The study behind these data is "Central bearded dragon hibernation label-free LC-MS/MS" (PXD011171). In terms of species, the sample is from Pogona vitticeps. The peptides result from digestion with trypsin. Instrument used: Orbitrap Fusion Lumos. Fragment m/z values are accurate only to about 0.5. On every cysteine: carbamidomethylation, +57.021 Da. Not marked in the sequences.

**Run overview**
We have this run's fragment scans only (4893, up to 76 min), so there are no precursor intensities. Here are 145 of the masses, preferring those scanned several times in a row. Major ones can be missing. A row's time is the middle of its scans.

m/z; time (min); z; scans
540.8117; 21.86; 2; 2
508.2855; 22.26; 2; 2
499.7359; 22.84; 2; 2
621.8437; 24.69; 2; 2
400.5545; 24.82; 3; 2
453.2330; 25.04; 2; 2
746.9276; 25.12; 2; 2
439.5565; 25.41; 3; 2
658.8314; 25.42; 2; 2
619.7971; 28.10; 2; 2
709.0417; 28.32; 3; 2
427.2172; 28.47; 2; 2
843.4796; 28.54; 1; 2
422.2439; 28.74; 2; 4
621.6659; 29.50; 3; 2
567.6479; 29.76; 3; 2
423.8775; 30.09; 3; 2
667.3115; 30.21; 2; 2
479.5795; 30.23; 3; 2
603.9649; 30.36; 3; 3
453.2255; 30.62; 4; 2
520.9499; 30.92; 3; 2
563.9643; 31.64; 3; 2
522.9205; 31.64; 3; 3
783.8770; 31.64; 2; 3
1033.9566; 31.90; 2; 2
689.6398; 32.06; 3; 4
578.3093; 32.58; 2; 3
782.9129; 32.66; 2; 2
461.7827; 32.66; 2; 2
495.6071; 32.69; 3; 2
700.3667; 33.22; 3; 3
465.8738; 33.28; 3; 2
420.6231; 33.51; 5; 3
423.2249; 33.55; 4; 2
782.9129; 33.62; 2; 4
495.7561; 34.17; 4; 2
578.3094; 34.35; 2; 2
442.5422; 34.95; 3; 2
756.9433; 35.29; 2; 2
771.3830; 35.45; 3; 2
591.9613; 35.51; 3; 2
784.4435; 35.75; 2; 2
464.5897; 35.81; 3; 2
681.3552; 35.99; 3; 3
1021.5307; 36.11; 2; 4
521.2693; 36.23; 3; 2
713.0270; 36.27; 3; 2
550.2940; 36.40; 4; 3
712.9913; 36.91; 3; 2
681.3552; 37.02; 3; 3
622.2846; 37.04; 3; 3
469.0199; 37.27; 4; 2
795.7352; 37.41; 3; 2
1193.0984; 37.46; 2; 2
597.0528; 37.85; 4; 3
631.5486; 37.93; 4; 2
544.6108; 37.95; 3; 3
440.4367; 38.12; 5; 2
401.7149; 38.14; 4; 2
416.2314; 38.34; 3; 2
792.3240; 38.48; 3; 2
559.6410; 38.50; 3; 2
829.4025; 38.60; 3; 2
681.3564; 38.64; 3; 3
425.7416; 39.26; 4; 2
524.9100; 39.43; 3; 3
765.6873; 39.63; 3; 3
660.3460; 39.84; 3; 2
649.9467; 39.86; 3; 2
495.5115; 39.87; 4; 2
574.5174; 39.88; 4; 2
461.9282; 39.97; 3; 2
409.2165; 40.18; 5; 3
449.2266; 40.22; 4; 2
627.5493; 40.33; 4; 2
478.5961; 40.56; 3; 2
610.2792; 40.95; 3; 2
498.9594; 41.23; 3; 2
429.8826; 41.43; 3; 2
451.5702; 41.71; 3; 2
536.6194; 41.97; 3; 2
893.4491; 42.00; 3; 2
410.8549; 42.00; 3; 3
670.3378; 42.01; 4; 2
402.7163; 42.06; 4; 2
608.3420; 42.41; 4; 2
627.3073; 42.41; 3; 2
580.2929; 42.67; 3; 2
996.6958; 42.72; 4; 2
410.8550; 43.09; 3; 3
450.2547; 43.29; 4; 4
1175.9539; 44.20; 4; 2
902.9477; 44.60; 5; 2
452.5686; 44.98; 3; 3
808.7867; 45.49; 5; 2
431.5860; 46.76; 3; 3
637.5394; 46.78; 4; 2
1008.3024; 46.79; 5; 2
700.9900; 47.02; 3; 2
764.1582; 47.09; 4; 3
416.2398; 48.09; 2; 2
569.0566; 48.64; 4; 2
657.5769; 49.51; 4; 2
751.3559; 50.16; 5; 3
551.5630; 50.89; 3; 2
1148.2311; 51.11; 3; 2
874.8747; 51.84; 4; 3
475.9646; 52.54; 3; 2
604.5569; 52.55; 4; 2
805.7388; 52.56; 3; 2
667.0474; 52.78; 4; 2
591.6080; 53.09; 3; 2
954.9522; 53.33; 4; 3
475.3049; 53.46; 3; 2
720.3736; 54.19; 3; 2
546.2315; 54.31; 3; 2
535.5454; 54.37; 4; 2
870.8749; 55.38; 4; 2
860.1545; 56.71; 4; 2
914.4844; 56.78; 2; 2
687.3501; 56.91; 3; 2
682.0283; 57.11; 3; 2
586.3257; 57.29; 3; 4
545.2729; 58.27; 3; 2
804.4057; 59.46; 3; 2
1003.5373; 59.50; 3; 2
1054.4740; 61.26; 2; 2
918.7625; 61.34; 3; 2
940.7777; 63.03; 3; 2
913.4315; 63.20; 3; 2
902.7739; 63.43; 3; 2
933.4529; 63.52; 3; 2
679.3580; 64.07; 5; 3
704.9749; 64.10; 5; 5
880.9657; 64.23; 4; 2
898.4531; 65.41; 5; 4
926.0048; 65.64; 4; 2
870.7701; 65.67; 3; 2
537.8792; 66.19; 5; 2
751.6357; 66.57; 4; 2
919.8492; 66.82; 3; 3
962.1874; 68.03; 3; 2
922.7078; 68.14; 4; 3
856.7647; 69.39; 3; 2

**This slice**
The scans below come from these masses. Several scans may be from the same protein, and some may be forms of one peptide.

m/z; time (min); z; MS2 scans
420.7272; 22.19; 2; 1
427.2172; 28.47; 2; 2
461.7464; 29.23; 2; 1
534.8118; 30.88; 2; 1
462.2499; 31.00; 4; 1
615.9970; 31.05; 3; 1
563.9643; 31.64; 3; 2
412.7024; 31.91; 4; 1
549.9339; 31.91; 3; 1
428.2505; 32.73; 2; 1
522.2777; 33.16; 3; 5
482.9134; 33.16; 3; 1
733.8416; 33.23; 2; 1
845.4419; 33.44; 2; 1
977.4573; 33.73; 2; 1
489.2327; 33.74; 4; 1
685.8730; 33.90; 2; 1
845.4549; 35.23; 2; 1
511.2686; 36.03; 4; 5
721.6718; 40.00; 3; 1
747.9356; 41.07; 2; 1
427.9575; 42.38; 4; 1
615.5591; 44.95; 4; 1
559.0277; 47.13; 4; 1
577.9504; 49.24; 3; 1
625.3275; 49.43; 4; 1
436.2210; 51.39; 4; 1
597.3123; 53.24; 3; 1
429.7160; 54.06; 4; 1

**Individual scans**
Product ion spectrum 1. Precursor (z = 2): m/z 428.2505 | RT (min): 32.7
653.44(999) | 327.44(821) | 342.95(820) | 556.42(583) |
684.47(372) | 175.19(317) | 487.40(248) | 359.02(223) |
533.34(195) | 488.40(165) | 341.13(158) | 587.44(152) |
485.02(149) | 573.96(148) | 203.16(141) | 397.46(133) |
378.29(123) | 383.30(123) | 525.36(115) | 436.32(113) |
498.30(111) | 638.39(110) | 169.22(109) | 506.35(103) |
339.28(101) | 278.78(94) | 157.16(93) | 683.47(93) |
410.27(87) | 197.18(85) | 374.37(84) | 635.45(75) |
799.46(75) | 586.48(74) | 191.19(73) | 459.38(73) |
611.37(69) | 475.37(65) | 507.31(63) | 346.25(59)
Best candidate: TTPPLQAK [0.99]
Ion assignments: [(346.25, "y3 +QAK"), (459.38, "y4 +L"), (556.42, "y5 +P"), (278.78, "y5++"), (653.44, "y6 +P"), (327.44, "y6++"), (203.16, "b2 +TT"), (638.39, "b6"), (635.45, "y6-H2O"), (175.19, "a2")]

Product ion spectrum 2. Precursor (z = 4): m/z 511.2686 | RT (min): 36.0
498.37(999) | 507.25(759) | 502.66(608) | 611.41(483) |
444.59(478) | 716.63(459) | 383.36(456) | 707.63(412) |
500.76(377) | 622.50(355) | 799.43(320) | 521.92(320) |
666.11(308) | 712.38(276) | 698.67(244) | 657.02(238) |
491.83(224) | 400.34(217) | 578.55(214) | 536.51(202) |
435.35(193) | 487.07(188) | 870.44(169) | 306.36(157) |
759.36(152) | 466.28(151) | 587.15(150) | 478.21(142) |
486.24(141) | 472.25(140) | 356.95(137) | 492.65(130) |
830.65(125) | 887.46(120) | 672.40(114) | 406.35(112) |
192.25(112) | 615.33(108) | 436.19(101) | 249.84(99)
Best candidate: SSFRHGSKLATASTIDHAR [0.99]
Ion assignments: [(383.36, "y3 +HAR"), (192.25, "y3++"), (498.37, "y4 +D"), (249.84, "y4++"), (611.41, "y5 +I"), (306.36, "y5++"), (712.38, "y6 +T"), (356.95, "y6++"), (799.43, "y7 +S"), (400.34, "y7++"), (870.44, "y8 +A"), (486.24, "y9++ +T"), (521.92, "y10++ +A"), (578.55, "y11++ +L"), (615.33, "b5"), (672.40, "b6 +G"), (759.36, "b7 +S"), (887.46, "b8 +K"), (500.76, "b9++ +L"), (536.51, "b10++ +A"), (587.15, "b11++ +T"), (622.50, "b12++ +A"), (666.11, "b13++ +S"), (716.63, "b14++ +T"), (830.65, "b16++ +ID"), (491.83, "b9-H2O++"), (657.02, "b13-H2O++"), (707.63, "b14-H2O++"), (444.59, "b13+++ or b8++"), (478.21, "b4 or b14+++")]

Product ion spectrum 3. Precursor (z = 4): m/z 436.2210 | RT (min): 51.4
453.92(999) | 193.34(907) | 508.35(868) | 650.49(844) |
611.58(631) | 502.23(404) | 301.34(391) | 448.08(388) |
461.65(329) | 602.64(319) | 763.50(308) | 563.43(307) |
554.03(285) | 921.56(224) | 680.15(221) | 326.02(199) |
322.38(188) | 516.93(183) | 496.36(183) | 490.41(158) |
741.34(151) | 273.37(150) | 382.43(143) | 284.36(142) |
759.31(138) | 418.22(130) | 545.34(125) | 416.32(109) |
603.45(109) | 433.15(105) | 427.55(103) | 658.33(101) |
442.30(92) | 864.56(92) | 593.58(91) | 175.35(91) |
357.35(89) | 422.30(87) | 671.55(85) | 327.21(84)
Best candidate: GYYHDGQGTLSKIFR [0.99]
Ion assignments: [(322.38, "y2 +FR"), (563.43, "y4 +KI"), (650.49, "y5 +S"), (326.02, "y5++"), (763.50, "y6 +L"), (382.43, "y6++"), (864.56, "y7 +T"), (433.15, "y7++"), (921.56, "y8 +G"), (461.65, "y8++"), (554.03, "y10++ +GQ"), (611.58, "y11++ +D"), (680.15, "y12++ +H"), (453.92, "y12+++"), (508.35, "y13+++ +Y"), (490.41, "b9++")]

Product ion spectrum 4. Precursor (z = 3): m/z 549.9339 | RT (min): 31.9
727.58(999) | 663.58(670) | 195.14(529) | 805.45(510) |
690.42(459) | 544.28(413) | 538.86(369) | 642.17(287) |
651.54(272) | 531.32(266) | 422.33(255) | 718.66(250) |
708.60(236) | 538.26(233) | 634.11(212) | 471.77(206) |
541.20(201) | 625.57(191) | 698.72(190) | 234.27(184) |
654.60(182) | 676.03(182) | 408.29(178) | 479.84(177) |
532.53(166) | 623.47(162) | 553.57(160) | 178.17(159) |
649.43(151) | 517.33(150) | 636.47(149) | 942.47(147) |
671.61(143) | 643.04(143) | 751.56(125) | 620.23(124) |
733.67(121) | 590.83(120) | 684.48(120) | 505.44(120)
Best candidate: GHKGYYHDGQGTLSK [0.99]
Ion assignments: [(234.27, "y2 +SK"), (505.44, "y5 +GTL"), (690.42, "y7 +GQ"), (805.45, "y8 +D"), (942.47, "y9 +H"), (471.77, "y9++"), (553.57, "y10++ +Y"), (663.58, "y12++ +GY"), (727.58, "y13++ +K"), (195.14, "b2 +GH"), (422.33, "b7++"), (479.84, "b8++ +D"), (651.54, "b12++"), (751.56, "b14++ +LS"), (544.28, "p-H2O+++")]

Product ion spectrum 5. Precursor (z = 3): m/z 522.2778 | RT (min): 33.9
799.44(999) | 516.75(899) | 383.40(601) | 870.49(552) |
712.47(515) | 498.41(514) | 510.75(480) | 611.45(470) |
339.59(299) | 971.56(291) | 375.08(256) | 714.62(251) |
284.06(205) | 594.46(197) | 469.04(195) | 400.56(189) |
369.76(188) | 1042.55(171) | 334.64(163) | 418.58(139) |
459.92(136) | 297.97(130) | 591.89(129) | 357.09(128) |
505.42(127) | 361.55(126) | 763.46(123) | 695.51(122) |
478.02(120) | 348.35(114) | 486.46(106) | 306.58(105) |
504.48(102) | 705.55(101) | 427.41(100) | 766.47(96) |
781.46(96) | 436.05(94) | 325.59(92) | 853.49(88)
Relative to scan 2, this peptide measures about 477.23 Da lighter. Shared peaks include that scan's y3, y4, y5, y6, y7, y7++, y8 and y9++. Moved by the same mass, divided by the ion's charge: that scan's b10++ to 297.97 (b6++ here), b14++ to 478.02 (b10++ here), b16++ to 591.89 (b12++ here).
Best candidate: HGSKLATASTIDHAR [0.99]
Ion assignments: [(383.40, "y3 +HAR"), (498.41, "y4 +D"), (611.45, "y5 +I"), (712.47, "y6 +T"), (799.44, "y7 +S"), (400.56, "y7++"), (870.49, "y8 +A"), (436.05, "y8++"), (971.56, "y9 +T"), (486.46, "y9++"), (1042.55, "y10 +A"), (714.62, "y14++"), (594.46, "b6"), (297.97, "b6++"), (695.51, "b7 +T"), (766.47, "b8 +A"), (853.49, "b9 +S"), (478.02, "b10++ +T"), (591.89, "b12++ +ID"), (781.46, "y7-H2O"), (705.55, "y14-H2O++"), (505.42, "b5-H2O"), (469.04, "b10-H2O++"), (348.35, "b7++ or y10+++"), (516.75, "p-H2O+++")]

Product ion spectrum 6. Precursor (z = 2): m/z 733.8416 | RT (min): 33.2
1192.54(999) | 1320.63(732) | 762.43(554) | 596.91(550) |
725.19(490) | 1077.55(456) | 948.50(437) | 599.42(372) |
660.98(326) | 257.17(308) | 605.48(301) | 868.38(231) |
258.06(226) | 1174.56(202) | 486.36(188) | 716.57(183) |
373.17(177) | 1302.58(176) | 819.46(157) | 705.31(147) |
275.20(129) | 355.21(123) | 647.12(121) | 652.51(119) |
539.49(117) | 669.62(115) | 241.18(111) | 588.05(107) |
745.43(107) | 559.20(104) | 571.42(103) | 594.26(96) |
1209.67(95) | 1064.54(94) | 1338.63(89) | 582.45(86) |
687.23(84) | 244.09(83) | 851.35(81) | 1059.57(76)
Best candidate: KKNDIYGEEDQQ [0.99]
Ion assignments: [(275.20, "y2 +QQ"), (705.31, "y6"), (868.38, "y7 +Y"), (1338.63, "y11"), (486.36, "b4"), (599.42, "b5 +I"), (762.43, "b6 +Y"), (819.46, "b7 +G"), (948.50, "b8 +E"), (1077.55, "b9 +E"), (539.49, "b9++"), (1192.54, "b10 +D"), (596.91, "b10++"), (1320.63, "b11 +Q"), (373.17, "y3-NH3"), (687.23, "y6-H2O"), (851.35, "y7-NH3"), (582.45, "b5-NH3"), (745.43, "b6-NH3"), (1059.57, "b9-H2O"), (1174.56, "b10-H2O"), (1302.58, "b11-H2O"), (571.42, "a5"), (257.17, "b2 or y2-H2O"), (660.98, "b11++ or y11-H2O++"), (725.19, "p-H2O++")]

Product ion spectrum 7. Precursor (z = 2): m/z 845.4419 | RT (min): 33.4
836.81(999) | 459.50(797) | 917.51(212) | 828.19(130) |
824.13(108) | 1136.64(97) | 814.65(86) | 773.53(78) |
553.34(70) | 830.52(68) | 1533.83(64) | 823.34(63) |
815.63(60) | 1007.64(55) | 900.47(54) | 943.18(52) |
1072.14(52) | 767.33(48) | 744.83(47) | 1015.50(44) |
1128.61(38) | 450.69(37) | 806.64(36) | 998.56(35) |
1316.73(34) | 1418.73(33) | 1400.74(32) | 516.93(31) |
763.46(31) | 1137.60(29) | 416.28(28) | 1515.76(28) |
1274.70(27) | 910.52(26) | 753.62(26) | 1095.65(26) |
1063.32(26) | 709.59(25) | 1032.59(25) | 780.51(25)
Best candidate: LATASTIDHARHGSPR [0.99]
Ion assignments: [(553.34, "y5"), (709.59, "y6 +R"), (780.51, "y7 +A"), (917.51, "y8 +H"), (459.50, "y8++"), (1032.59, "y9 +D"), (516.93, "y9++"), (753.62, "y14++"), (773.53, "b8"), (910.52, "b9 +H"), (1274.70, "b12 +ARH"), (1418.73, "b14 +GS"), (1515.76, "b15 +P"), (763.46, "y7-NH3"), (900.47, "y8-NH3"), (1015.50, "y9-NH3"), (1128.61, "y10-NH3"), (1316.73, "y12-NH3"), (1400.74, "b14-H2O"), (836.81, "p-H2O++")]

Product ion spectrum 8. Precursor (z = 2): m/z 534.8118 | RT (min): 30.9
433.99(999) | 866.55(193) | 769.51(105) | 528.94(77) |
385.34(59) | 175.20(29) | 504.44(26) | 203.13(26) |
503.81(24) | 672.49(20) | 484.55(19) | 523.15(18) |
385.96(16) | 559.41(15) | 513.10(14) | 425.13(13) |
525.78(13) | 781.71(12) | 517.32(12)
Compared with scan 1, the neutral mass is about 213.12 Da heavier. The peaks in common include scan 1's b2. Shifted by that mass, divided by the ion's charge: scan 1's y4 to 672.49 (y6 here), y5 to 769.51 (y7 here), y5++ to 385.34 (y7++ here), y6 to 866.55 (y8 here), y6++ to 433.99 (y8++ here).
Best candidate: TTPPLQAKGR [0.99]
Ion assignments: [(672.49, "y6"), (769.51, "y7 +P"), (385.34, "y7++"), (866.55, "y8 +P"), (433.99, "y8++"), (203.13, "b2 +TT")]

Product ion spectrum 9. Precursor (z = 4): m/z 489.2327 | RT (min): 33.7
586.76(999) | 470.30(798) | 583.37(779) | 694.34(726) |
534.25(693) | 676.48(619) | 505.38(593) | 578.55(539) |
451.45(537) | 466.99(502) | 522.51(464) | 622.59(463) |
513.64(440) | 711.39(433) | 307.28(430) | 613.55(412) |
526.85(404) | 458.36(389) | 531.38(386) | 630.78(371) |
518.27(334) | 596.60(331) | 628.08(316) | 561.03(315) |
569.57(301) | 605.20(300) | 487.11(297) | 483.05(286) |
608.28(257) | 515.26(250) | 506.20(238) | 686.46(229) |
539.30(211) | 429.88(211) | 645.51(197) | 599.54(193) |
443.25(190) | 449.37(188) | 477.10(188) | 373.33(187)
Best candidate: RSENKNEGQEAQLYCK [0.99]
Ion assignments: [(307.28, "y2 +CK"), (470.30, "y3 +Y"), (583.37, "y4 +L"), (711.39, "y5 +Q"), (613.55, "y10++"), (373.33, "b3 +RSE"), (487.11, "b4 +N"), (429.88, "b7++ +KNE"), (458.36, "b8++ +G"), (522.51, "b9++ +Q"), (586.76, "b10++ +E"), (622.59, "b11++ +A"), (686.46, "b12++ +Q"), (449.37, "b8-H2O++")]

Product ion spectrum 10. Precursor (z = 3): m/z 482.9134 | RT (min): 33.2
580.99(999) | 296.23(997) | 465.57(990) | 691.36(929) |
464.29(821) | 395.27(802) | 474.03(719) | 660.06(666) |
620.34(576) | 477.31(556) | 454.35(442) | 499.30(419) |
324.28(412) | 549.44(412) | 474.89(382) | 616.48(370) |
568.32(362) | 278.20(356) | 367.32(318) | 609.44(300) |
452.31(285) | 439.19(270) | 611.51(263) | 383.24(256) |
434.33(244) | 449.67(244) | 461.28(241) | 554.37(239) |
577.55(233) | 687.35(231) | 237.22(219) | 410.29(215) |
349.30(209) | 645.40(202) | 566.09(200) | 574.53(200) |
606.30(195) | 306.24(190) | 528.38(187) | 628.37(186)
Best candidate: KSAPDEKAAAEAMK [0.99]
Ion assignments: [(278.20, "y2 +MK"), (349.30, "y3 +A"), (549.44, "y5 +AE"), (620.34, "y6 +A"), (691.36, "y7 +A"), (410.29, "y8++ +K"), (580.99, "y11++ +PDE"), (616.48, "y12++ +A"), (660.06, "y13++ +S"), (499.30, "b5"), (628.37, "b6 +E"), (449.67, "b9++ +KAA"), (461.28, "y4-NH3")]

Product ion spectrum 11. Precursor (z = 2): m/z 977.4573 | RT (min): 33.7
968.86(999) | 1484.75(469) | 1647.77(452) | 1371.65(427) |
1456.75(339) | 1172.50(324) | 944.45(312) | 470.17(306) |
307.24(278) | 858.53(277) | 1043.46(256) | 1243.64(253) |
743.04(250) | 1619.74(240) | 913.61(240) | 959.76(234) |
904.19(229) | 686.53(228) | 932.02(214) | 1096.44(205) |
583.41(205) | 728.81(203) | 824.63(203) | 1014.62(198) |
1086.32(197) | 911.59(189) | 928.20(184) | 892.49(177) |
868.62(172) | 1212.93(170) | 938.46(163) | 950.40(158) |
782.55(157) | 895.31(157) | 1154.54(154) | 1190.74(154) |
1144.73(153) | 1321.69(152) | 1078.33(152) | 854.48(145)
Same neutral mass as scan 9, at another charge and at about the same time. The peaks in common include that scan's b12++, y2, y3 and y4.
Best candidate: RSENKNEGQEAQLYCK [0.99]
Ion assignments: [(307.24, "y2 +CK"), (470.17, "y3 +Y"), (583.41, "y4 +L"), (782.55, "y6 +AQ"), (911.59, "y7 +E"), (1096.44, "y9 +GQ"), (858.53, "b7"), (1043.46, "b9 +GQ"), (1172.50, "b10 +E"), (1243.64, "b11 +A"), (1371.65, "b12 +Q"), (686.53, "b12++"), (1484.75, "b13 +L"), (743.04, "b13++"), (1647.77, "b14 +Y"), (824.63, "b14++"), (1321.69, "y11-H2O"), (1154.54, "b10-H2O"), (1619.74, "a14"), (968.86, "p-H2O++")]

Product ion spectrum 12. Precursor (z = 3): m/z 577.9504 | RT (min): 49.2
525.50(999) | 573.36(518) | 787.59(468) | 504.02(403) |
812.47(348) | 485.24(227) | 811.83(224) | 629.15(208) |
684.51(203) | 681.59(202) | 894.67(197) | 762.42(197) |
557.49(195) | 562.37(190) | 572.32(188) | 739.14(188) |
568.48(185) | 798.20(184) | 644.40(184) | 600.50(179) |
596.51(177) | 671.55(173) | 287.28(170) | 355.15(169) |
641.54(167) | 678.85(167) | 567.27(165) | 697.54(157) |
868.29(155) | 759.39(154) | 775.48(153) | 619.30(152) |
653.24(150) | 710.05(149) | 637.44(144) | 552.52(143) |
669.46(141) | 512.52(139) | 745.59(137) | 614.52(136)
Best candidate: SAPDEKAAAEAM(ox)KIFH [0.90]
Ion assignments: [(762.42, "y6"), (681.59, "y12++"), (739.14, "y13++ +D"), (787.59, "y14++ +P"), (525.50, "y14+++"), (572.32, "p-H2O+++")]

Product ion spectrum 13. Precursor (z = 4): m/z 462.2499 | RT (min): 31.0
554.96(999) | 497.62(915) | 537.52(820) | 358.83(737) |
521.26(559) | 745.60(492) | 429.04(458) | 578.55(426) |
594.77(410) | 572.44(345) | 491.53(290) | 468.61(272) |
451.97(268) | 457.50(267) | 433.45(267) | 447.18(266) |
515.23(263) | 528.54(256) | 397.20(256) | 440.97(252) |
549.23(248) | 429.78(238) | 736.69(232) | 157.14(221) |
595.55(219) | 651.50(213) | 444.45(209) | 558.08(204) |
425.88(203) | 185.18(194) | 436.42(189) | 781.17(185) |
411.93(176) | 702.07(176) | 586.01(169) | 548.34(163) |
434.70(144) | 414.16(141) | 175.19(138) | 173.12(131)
Best candidate: LATASTIDHARHGSPRR [0.99]
Ion assignments: [(175.19, "y1 +R"), (515.23, "y4 +SPR"), (572.44, "y5 +G"), (433.45, "y7++ +RH"), (537.52, "y9++ +HA"), (358.83, "y9+++"), (594.77, "y10++ +D"), (397.20, "y10+++"), (651.50, "y11++ +I"), (434.70, "y11+++"), (702.07, "y12++ +T"), (745.60, "y13++ +S"), (497.62, "y13+++"), (781.17, "y14++ +A"), (521.26, "y14+++"), (554.96, "y15+++ +T"), (578.55, "y16+++ +A"), (185.18, "b2 +LA"), (425.88, "b12+++"), (157.14, "a2 or y1-H2O"), (468.61, "y12+++ or y8++")]

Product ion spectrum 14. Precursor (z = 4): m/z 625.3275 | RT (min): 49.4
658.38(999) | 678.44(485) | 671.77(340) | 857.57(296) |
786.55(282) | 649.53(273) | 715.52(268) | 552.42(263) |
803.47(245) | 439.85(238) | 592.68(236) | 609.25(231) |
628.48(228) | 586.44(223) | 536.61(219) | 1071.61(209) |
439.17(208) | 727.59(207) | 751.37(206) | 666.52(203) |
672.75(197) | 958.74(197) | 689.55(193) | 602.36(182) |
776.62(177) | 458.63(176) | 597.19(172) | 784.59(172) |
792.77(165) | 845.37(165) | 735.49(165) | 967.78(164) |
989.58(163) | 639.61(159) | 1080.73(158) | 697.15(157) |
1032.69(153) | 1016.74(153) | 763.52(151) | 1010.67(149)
Best candidate: SKTVTSFYNQSAIDVAAEKPSVR [0.99]
Ion assignments: [(586.44, "y5"), (715.52, "y6 +E"), (786.55, "y7 +A"), (857.57, "y8 +A"), (1071.61, "y10 +DV"), (628.48, "y12++ +AI"), (671.77, "y13++ +S"), (751.37, "b7")]

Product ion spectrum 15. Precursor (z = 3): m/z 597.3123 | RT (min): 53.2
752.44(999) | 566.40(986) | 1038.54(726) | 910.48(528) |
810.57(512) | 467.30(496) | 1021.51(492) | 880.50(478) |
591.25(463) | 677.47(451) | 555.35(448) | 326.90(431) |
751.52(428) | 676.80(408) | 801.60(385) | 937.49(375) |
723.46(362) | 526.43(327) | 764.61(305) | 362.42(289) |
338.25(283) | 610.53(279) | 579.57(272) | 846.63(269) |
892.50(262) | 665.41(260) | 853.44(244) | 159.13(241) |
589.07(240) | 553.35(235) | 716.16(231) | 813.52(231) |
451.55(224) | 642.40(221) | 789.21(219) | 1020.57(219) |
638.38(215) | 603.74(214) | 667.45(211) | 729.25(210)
Best candidate: GIERVPVEGTWVEYR [0.99]
Ion assignments: [(338.25, "y2 +YR"), (467.30, "y3 +E"), (566.40, "y4 +V"), (752.44, "y5 +W"), (853.44, "y6 +T"), (910.48, "y7 +G"), (810.57, "y13++"), (555.35, "b5"), (326.90, "b6++ +P"), (751.52, "b7 +V"), (880.50, "b8 +E"), (937.49, "b9 +G"), (1038.54, "b10 +T"), (892.50, "y7-H2O"), (1020.57, "b10-H2O"), (159.13, "imm(W)")]

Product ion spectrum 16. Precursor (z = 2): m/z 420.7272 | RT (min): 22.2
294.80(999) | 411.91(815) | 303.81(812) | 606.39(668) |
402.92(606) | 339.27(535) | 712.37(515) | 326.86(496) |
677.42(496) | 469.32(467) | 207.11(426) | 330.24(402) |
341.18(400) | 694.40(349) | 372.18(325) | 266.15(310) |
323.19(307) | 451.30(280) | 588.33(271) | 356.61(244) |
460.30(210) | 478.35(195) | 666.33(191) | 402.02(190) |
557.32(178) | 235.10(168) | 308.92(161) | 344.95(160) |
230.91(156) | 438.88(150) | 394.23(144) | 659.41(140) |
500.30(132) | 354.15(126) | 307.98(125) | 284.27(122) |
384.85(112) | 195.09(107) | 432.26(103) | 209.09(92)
Best candidate: YAHKGHK [0.99]
Ion assignments: [(284.27, "y2 +HK"), (341.18, "y3 +G"), (469.32, "y4 +K"), (606.39, "y5 +H"), (303.81, "y5++"), (677.42, "y6 +A"), (339.27, "y6++"), (235.10, "b2 +YA"), (372.18, "b3 +H"), (500.30, "b4 +K"), (557.32, "b5 +G"), (694.40, "b6 +H"), (266.15, "y2-H2O"), (323.19, "y3-H2O"), (659.41, "y6-H2O"), (354.15, "b3-H2O"), (207.11, "a2"), (666.33, "a6"), (411.91, "p-H2O++")]

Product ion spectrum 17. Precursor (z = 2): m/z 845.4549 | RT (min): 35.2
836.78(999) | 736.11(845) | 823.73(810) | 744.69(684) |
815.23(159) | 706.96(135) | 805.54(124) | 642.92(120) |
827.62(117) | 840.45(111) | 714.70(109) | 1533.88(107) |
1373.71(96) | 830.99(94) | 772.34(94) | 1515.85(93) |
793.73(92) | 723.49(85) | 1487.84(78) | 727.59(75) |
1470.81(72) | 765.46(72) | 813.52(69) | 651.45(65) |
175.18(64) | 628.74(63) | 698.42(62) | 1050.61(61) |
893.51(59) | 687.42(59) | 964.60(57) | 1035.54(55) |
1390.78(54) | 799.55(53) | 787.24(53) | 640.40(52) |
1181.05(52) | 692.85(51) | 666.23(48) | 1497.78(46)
Best candidate: TTPPLQAKGRGSSFSR [0.90]
Ion assignments: [(640.40, "y6"), (1390.78, "y13"), (744.69, "y14++ +P"), (1050.61, "b10"), (1515.85, "b15"), (964.60, "y9-NH3"), (1035.54, "y10-NH3"), (1373.71, "y13-NH3"), (1470.81, "y14-NH3"), (1497.78, "b15-H2O"), (836.78, "p-H2O++")]

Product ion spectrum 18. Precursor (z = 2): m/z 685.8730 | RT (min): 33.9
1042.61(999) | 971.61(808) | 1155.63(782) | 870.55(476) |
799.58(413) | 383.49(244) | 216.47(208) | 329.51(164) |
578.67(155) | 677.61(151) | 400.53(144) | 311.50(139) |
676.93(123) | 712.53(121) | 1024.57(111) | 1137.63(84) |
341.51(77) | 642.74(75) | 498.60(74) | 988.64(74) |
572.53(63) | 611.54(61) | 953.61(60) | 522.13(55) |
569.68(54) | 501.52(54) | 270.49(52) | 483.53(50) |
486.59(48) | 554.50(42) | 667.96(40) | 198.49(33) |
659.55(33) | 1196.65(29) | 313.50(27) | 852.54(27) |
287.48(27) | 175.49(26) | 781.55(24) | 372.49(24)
Relative to scan 5, the neutral mass is about 194.08 Da lighter. Shared peaks include scan 5's y4, y5, y6, y7, y8, y9 and y10. Shifted by that mass: scan 5's b7 to 501.52 (b5 here), b8 to 572.53 (b6 here), b9 to 659.55 (b7 here).
Best candidate: SKLATASTIDHAR [0.99]
Ion assignments: [(175.49, "y1 +R"), (498.60, "y4 +DHA"), (611.54, "y5 +I"), (712.53, "y6 +T"), (799.58, "y7 +S"), (870.55, "y8 +A"), (971.61, "y9 +T"), (1042.61, "y10 +A"), (522.13, "y10++"), (1155.63, "y11 +L"), (578.67, "y11++"), (216.47, "b2 +SK"), (329.51, "b3 +L"), (501.52, "b5 +AT"), (572.53, "b6 +A"), (659.55, "b7 +S"), (988.64, "b10 +TID"), (1196.65, "b12 +HA"), (781.55, "y7-H2O"), (852.54, "y8-H2O"), (953.61, "y9-H2O"), (1024.57, "y10-H2O"), (1137.63, "y11-H2O"), (198.49, "b2-H2O"), (311.50, "b3-H2O"), (483.53, "b5-H2O"), (554.50, "b6-H2O"), (372.49, "a4"), (383.49, "y3 or b4-NH3"), (400.53, "b4 or y7++"), (676.93, "p-H2O++")]

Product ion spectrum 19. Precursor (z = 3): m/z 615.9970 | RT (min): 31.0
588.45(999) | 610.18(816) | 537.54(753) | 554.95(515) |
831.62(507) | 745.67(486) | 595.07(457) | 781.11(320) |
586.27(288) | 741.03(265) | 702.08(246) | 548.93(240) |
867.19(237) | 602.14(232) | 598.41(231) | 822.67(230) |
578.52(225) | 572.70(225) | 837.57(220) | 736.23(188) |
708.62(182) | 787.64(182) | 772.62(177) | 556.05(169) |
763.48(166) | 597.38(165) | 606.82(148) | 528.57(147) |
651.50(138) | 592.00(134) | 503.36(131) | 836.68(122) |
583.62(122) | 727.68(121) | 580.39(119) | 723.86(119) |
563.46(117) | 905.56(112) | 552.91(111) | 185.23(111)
Same neutral mass as scan 13, in a different charge state and at about the same time. The peaks in common include scan 13's y9++, y10++, y11++, y12++, y13++, y14++, y15+++ and y16+++.
Best candidate: LATASTIDHARHGSPRR [0.99]
Ion assignments: [(537.54, "y9++"), (595.07, "y10++ +D"), (651.50, "y11++ +I"), (702.08, "y12++ +T"), (745.67, "y13++ +S"), (781.11, "y14++ +A"), (831.62, "y15++ +T"), (554.95, "y15+++"), (867.19, "y16++ +A"), (578.52, "y16+++"), (185.23, "b2 +LA"), (836.68, "b16++"), (610.18, "p-H2O+++")]

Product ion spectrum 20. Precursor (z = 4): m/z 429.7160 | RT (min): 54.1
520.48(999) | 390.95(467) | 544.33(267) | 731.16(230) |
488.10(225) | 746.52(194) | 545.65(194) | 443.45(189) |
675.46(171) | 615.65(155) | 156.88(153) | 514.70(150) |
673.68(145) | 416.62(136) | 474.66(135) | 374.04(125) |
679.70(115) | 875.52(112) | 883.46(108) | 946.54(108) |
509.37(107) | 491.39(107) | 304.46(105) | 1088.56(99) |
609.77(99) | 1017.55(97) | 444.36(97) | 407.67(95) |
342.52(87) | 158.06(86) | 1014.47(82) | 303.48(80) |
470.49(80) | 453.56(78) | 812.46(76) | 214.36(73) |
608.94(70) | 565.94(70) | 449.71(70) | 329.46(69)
Compared with scan 12, this peptide measures about 15.99 Da lighter. Shifted by that mass, divided by the ion's charge: that scan's y6 to 746.52, y12++ to 673.68, y13++ to 731.16.
Best candidate: SAPDEKAAAEAMKIFH [0.99]
Ion assignments: [(544.33, "y4"), (675.46, "y5 +M"), (746.52, "y6 +A"), (374.04, "y6++"), (875.52, "y7 +E"), (946.54, "y8 +A"), (1017.55, "y9 +A"), (509.37, "y9++"), (1088.56, "y10 +A"), (608.94, "y11++ +K"), (673.68, "y12++ +E"), (449.71, "y12+++"), (731.16, "y13++ +D")]

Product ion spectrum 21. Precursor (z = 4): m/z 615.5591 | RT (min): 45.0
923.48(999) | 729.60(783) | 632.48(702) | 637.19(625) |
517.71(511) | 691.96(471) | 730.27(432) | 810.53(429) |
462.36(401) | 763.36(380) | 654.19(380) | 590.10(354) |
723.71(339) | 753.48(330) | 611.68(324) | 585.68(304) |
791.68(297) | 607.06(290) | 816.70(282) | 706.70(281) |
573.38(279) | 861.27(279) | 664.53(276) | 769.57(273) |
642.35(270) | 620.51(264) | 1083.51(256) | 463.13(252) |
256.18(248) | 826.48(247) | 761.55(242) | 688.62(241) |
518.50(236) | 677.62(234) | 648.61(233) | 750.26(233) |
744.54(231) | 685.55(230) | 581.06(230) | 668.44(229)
Best candidate: SSVLITHTEDLPDQPGTHEVQR [0.99]
Ion assignments: [(668.44, "y5"), (826.48, "y7 +GT"), (923.48, "y8 +P"), (462.36, "y8++"), (632.48, "y11++ +PDQ"), (861.27, "y15++"), (620.51, "y16+++ +H"), (654.19, "y17+++ +T"), (691.96, "y18+++ +I"), (729.60, "y19+++ +L"), (791.68, "y21+++ +SV"), (1083.51, "b10"), (256.18, "b3-H2O"), (590.10, "b11-H2O++"), (573.38, "a6")]

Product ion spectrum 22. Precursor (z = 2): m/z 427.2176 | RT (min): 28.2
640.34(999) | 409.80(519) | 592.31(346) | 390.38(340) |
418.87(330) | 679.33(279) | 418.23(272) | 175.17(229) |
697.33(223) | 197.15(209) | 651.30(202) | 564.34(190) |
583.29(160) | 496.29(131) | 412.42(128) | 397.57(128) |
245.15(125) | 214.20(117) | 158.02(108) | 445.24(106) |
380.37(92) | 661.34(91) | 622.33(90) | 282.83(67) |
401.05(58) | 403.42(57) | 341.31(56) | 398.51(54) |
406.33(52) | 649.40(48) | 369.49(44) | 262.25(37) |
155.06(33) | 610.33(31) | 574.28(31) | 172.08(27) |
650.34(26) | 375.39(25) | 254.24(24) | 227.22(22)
Compared with scan 17, this peptide measures about 836.47 Da lighter. Recurring here: that scan's y6. Moved by the same mass: that scan's b10 to 214.20 (b2 here), b15 to 679.33 (b7 here).
Best candidate: GRGSSFSR [0.99]
Ion assignments: [(175.17, "y1 +R"), (262.25, "y2 +S"), (496.29, "y4 +SF"), (583.29, "y5 +S"), (640.34, "y6 +G"), (214.20, "b2 +GR"), (445.24, "b5 +GSS"), (592.31, "b6 +F"), (679.33, "b7 +S"), (158.02, "y1-NH3"), (245.15, "y2-NH3"), (622.33, "y6-H2O"), (197.15, "b2-NH3"), (254.24, "b3-NH3"), (341.31, "b4-NH3"), (574.28, "b6-H2O"), (661.34, "b7-H2O"), (564.34, "a6"), (418.23, "p-H2O++")]

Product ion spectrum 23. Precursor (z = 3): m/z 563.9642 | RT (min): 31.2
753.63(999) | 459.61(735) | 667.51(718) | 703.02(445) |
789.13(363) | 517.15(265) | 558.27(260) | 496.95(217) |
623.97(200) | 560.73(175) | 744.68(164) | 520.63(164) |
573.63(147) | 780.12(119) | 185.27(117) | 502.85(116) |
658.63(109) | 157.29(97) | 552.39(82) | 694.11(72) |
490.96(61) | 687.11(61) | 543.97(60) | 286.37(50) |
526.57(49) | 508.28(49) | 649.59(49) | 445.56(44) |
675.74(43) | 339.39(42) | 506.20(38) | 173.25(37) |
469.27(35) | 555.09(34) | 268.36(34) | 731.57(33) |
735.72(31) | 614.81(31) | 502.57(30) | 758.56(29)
Same neutral mass as scan 7, at another charge, but 2 min earlier. Shared peaks include that scan's y8++, y9++ and y14++.
Best candidate: LATASTIDHARHGSPR [0.99]
Ion assignments: [(459.61, "y8++"), (517.15, "y9++ +D"), (573.63, "y10++ +I"), (623.97, "y11++ +T"), (667.51, "y12++ +S"), (703.02, "y13++ +A"), (753.63, "y14++ +T"), (502.85, "y14+++"), (789.13, "y15++ +A"), (185.27, "b2 +LA"), (286.37, "b3 +T"), (758.56, "b15++"), (744.68, "y14-H2O++"), (780.12, "y15-H2O++"), (157.29, "a2 or y1-H2O"), (658.63, "b7 or y12-H2O++"), (558.27, "p-H2O+++")]

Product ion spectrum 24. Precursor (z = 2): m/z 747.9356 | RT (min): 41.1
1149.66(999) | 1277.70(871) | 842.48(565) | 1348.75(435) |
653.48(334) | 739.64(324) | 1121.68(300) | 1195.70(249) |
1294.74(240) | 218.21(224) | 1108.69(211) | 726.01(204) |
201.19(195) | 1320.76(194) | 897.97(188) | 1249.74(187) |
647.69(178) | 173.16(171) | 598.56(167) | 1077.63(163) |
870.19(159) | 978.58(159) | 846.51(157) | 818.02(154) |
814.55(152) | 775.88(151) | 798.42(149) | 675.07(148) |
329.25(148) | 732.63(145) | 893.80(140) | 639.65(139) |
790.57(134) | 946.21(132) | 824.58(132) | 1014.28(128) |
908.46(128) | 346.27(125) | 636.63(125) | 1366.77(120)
Against scan 1, this peptide measures about 639.37 Da heavier. Recurring here: scan 1's y3 and y6. Shifted by that mass, divided by the ion's charge: that scan's b2 to 842.48 (b8 here), b6 to 1277.70 (b12 here), y5 to 1195.70 (y11 here), y5++ to 598.56 (y11++ here).
Best candidate: SIVSPRTTPPLQAK [0.99]
Ion assignments: [(218.21, "y2 +AK"), (346.27, "y3 +Q"), (653.48, "y6 +PPL"), (1108.69, "y10"), (1195.70, "y11 +S"), (598.56, "y11++"), (1294.74, "y12 +V"), (201.19, "b2 +SI"), (842.48, "b8"), (1149.66, "b11 +PPL"), (1277.70, "b12 +Q"), (1348.75, "b13 +A"), (675.07, "b13++"), (329.25, "y3-NH3"), (173.16, "a2"), (1121.68, "a11"), (1249.74, "a12"), (1320.76, "a13")]

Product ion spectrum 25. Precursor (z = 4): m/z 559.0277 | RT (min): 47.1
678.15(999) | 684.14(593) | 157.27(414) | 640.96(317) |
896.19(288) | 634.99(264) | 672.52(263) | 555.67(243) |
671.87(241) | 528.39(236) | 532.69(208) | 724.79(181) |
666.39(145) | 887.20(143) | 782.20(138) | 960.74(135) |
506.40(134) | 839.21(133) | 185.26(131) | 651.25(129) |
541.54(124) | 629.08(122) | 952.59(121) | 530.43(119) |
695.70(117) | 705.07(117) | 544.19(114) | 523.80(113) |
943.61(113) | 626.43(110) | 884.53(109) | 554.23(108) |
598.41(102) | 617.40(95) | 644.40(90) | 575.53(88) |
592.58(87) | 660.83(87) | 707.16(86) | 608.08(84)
Best candidate: AIEENNNFSKMAEEKLTHK [0.99]
Ion assignments: [(626.43, "y5"), (884.53, "y7 +EE"), (544.19, "y9++ +MA"), (608.08, "y10++ +K"), (651.25, "y11++ +S"), (724.79, "y12++ +F"), (782.20, "y13++ +N"), (839.21, "y14++ +N"), (896.19, "y15++ +N"), (960.74, "y16++ +E"), (640.96, "y16+++"), (684.14, "y17+++ +E"), (185.26, "b2 +AI"), (666.39, "b12-H2O++"), (157.27, "a2")]

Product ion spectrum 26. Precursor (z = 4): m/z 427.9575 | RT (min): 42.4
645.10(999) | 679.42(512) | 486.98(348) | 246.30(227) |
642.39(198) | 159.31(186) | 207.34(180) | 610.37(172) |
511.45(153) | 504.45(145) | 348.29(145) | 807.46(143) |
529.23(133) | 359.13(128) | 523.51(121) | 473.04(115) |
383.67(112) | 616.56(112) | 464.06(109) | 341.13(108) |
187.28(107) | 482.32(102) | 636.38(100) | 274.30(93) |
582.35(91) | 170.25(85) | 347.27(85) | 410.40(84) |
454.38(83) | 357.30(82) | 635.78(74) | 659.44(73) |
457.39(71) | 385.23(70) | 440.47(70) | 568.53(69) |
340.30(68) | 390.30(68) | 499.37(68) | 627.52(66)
Best candidate: FSWGGETHKPAYGSGK [0.99]
Ion assignments: [(348.29, "y4"), (511.45, "y5 +Y"), (582.35, "y6 +A"), (679.42, "y7 +P"), (340.30, "y7++"), (807.46, "y8 +K"), (473.04, "y9++ +H"), (523.51, "y10++ +T"), (616.56, "y12++ +GE"), (645.10, "y13++ +G"), (635.78, "y13-H2O++")]

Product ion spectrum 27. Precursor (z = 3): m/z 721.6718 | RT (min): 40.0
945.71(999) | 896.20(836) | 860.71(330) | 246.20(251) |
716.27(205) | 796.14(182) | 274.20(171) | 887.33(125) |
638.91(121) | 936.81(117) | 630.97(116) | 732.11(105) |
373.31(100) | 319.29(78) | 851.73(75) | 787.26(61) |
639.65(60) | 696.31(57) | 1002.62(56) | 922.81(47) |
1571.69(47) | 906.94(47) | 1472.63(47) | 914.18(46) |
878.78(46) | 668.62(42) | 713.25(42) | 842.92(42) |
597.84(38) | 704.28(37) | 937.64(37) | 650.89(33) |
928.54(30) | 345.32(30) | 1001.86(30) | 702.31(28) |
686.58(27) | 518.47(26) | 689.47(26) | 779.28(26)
Best candidate: CLVAEQADKLGRNNCDGSR [0.99]
Ion assignments: [(319.29, "y3 +GSR"), (518.47, "y9++"), (638.91, "y11++ +KL"), (696.31, "y12++ +D"), (732.11, "y13++ +A"), (796.14, "y14++ +Q"), (860.71, "y15++ +E"), (896.20, "y16++ +A"), (597.84, "y16+++"), (945.71, "y17++ +V"), (630.97, "y17+++"), (668.62, "y18+++ +L"), (274.20, "b2 +CL"), (373.31, "b3 +V"), (936.81, "y17-H2O++"), (914.18, "b16-H2O++"), (246.20, "a2"), (345.32, "a3")]

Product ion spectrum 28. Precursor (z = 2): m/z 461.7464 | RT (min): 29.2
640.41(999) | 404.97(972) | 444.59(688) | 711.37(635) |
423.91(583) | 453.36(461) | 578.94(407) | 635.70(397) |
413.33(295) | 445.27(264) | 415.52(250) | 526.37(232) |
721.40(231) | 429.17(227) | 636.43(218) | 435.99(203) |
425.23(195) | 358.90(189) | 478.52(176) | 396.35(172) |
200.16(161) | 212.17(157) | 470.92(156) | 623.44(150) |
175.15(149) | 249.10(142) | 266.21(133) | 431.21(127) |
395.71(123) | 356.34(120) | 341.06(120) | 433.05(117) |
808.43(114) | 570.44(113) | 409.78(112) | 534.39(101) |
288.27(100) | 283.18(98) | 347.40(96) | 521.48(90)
Best candidate: NPANTHLR [0.99]
Ion assignments: [(175.15, "y1 +R"), (288.27, "y2 +L"), (425.23, "y3 +H"), (526.37, "y4 +T"), (640.41, "y5 +N"), (711.37, "y6 +A"), (356.34, "y6++"), (808.43, "y7 +P"), (404.97, "y7++"), (212.17, "b2 +NP"), (283.18, "b3 +A"), (266.21, "b3-NH3")]

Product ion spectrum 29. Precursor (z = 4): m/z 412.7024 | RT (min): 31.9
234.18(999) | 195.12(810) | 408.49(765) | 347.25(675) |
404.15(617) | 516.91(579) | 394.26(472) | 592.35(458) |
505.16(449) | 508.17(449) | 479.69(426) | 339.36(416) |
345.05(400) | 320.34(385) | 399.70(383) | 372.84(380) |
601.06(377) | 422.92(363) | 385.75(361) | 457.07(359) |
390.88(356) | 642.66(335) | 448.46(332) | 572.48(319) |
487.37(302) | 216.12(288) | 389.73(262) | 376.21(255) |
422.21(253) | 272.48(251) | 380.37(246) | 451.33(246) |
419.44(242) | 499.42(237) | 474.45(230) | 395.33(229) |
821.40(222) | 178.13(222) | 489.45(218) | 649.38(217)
The same neutral mass as scan 4, at another charge and at about the same time. Recurring here: scan 4's b2, b7++, b8++ and y2.
Best candidate: GHKGYYHDGQGTLSK [0.99]
Ion assignments: [(234.18, "y2 +SK"), (347.25, "y3 +L"), (195.12, "b2 +GH"), (380.37, "b4 +KG"), (272.48, "b5++ +Y"), (422.21, "b7++ +YH"), (479.69, "b8++ +D"), (320.34, "b8+++"), (508.17, "b9++ +G"), (339.36, "b9+++"), (572.48, "b10++ +Q"), (601.06, "b11++ +G"), (216.12, "y2-H2O"), (178.13, "b2-NH3"), (499.42, "b9-H2O++"), (408.49, "p-H2O++++")]

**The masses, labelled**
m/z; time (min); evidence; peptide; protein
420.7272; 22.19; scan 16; YAHKGHK; MBP
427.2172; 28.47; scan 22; GRGSSFSR; MBP
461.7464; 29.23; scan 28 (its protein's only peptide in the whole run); NPANTHLR; SLC12A5 (rests on one peptide)
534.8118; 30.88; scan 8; TTPPLQAKGR; MBP
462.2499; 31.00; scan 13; LATASTIDHARHGSPRR; MBP
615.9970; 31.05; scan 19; LATASTIDHARHGSPRR; MBP
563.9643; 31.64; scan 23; LATASTIDHARHGSPR; MBP
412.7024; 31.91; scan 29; GHKGYYHDGQGTLSK; MBP
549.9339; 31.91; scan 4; GHKGYYHDGQGTLSK; MBP
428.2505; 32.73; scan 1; TTPPLQAK; MBP
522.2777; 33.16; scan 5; HGSKLATASTIDHAR; MBP
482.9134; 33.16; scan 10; KSAPDEKAAAEAMK; glutathione transferase (A0A6J0U0U1)
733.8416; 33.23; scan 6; KKNDIYGEEDQQ; GDI2
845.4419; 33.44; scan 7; LATASTIDHARHGSPR; MBP
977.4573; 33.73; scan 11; RSENKNEGQEAQLYCK; NPTN
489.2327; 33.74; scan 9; RSENKNEGQEAQLYCK; NPTN
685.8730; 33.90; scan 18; SKLATASTIDHAR; MBP
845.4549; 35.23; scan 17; TTPPLQAKGRGSSFSR; MBP
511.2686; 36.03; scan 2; SSFRHGSKLATASTIDHAR; MBP
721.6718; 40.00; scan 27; CLVAEQADKLGRNNCDGSR; GABBR1
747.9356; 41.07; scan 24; SIVSPRTTPPLQAK; MBP
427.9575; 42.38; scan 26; FSWGGETHKPAYGSGK; MBP
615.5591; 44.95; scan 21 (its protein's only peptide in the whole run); SSVLITHTEDLPDQPGTHEVQR; DMXL2 (rests on one peptide)
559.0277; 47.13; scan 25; AIEENNNFSKMAEEKLTHK; STMN1
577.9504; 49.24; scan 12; SAPDEKAAAEAM(ox)KIFH; glutathione transferase (A0A6J0U0U1)
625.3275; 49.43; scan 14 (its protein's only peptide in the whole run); SKTVTSFYNQSAIDVAAEKPSVR; BCKDK (rests on one peptide)
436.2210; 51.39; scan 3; GYYHDGQGTLSKIFR; MBP
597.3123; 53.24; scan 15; GIERVPVEGTWVEYR; GABBR1
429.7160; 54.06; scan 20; SAPDEKAAAEAMKIFH; glutathione transferase (A0A6J0U0U1)

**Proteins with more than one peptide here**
- Scans 1, 2, 3, 4, 5, 7, 8, 13, 16, 17, 18, 19, 22, 23, 24, 26 and 29: 14 peptides of Myelin basic protein (MBP, A0ABM5GB16). These scans cover residues 141-165, 239-276 and 282-303 of its 322 residues.
- Scans 10, 12 and 20: 2 peptides of glutathione transferase (LOC110081254, A0A6J0U0U1). These scans cover residues 205-221 of its 221 residues.
- Scans 15 and 27: 2 peptides of Gamma-aminobutyric acid type B receptor subunit 1 (GABBR1, A0ABM5FHS2). These scans cover residues 121-135 and 971-989 of its 995 residues.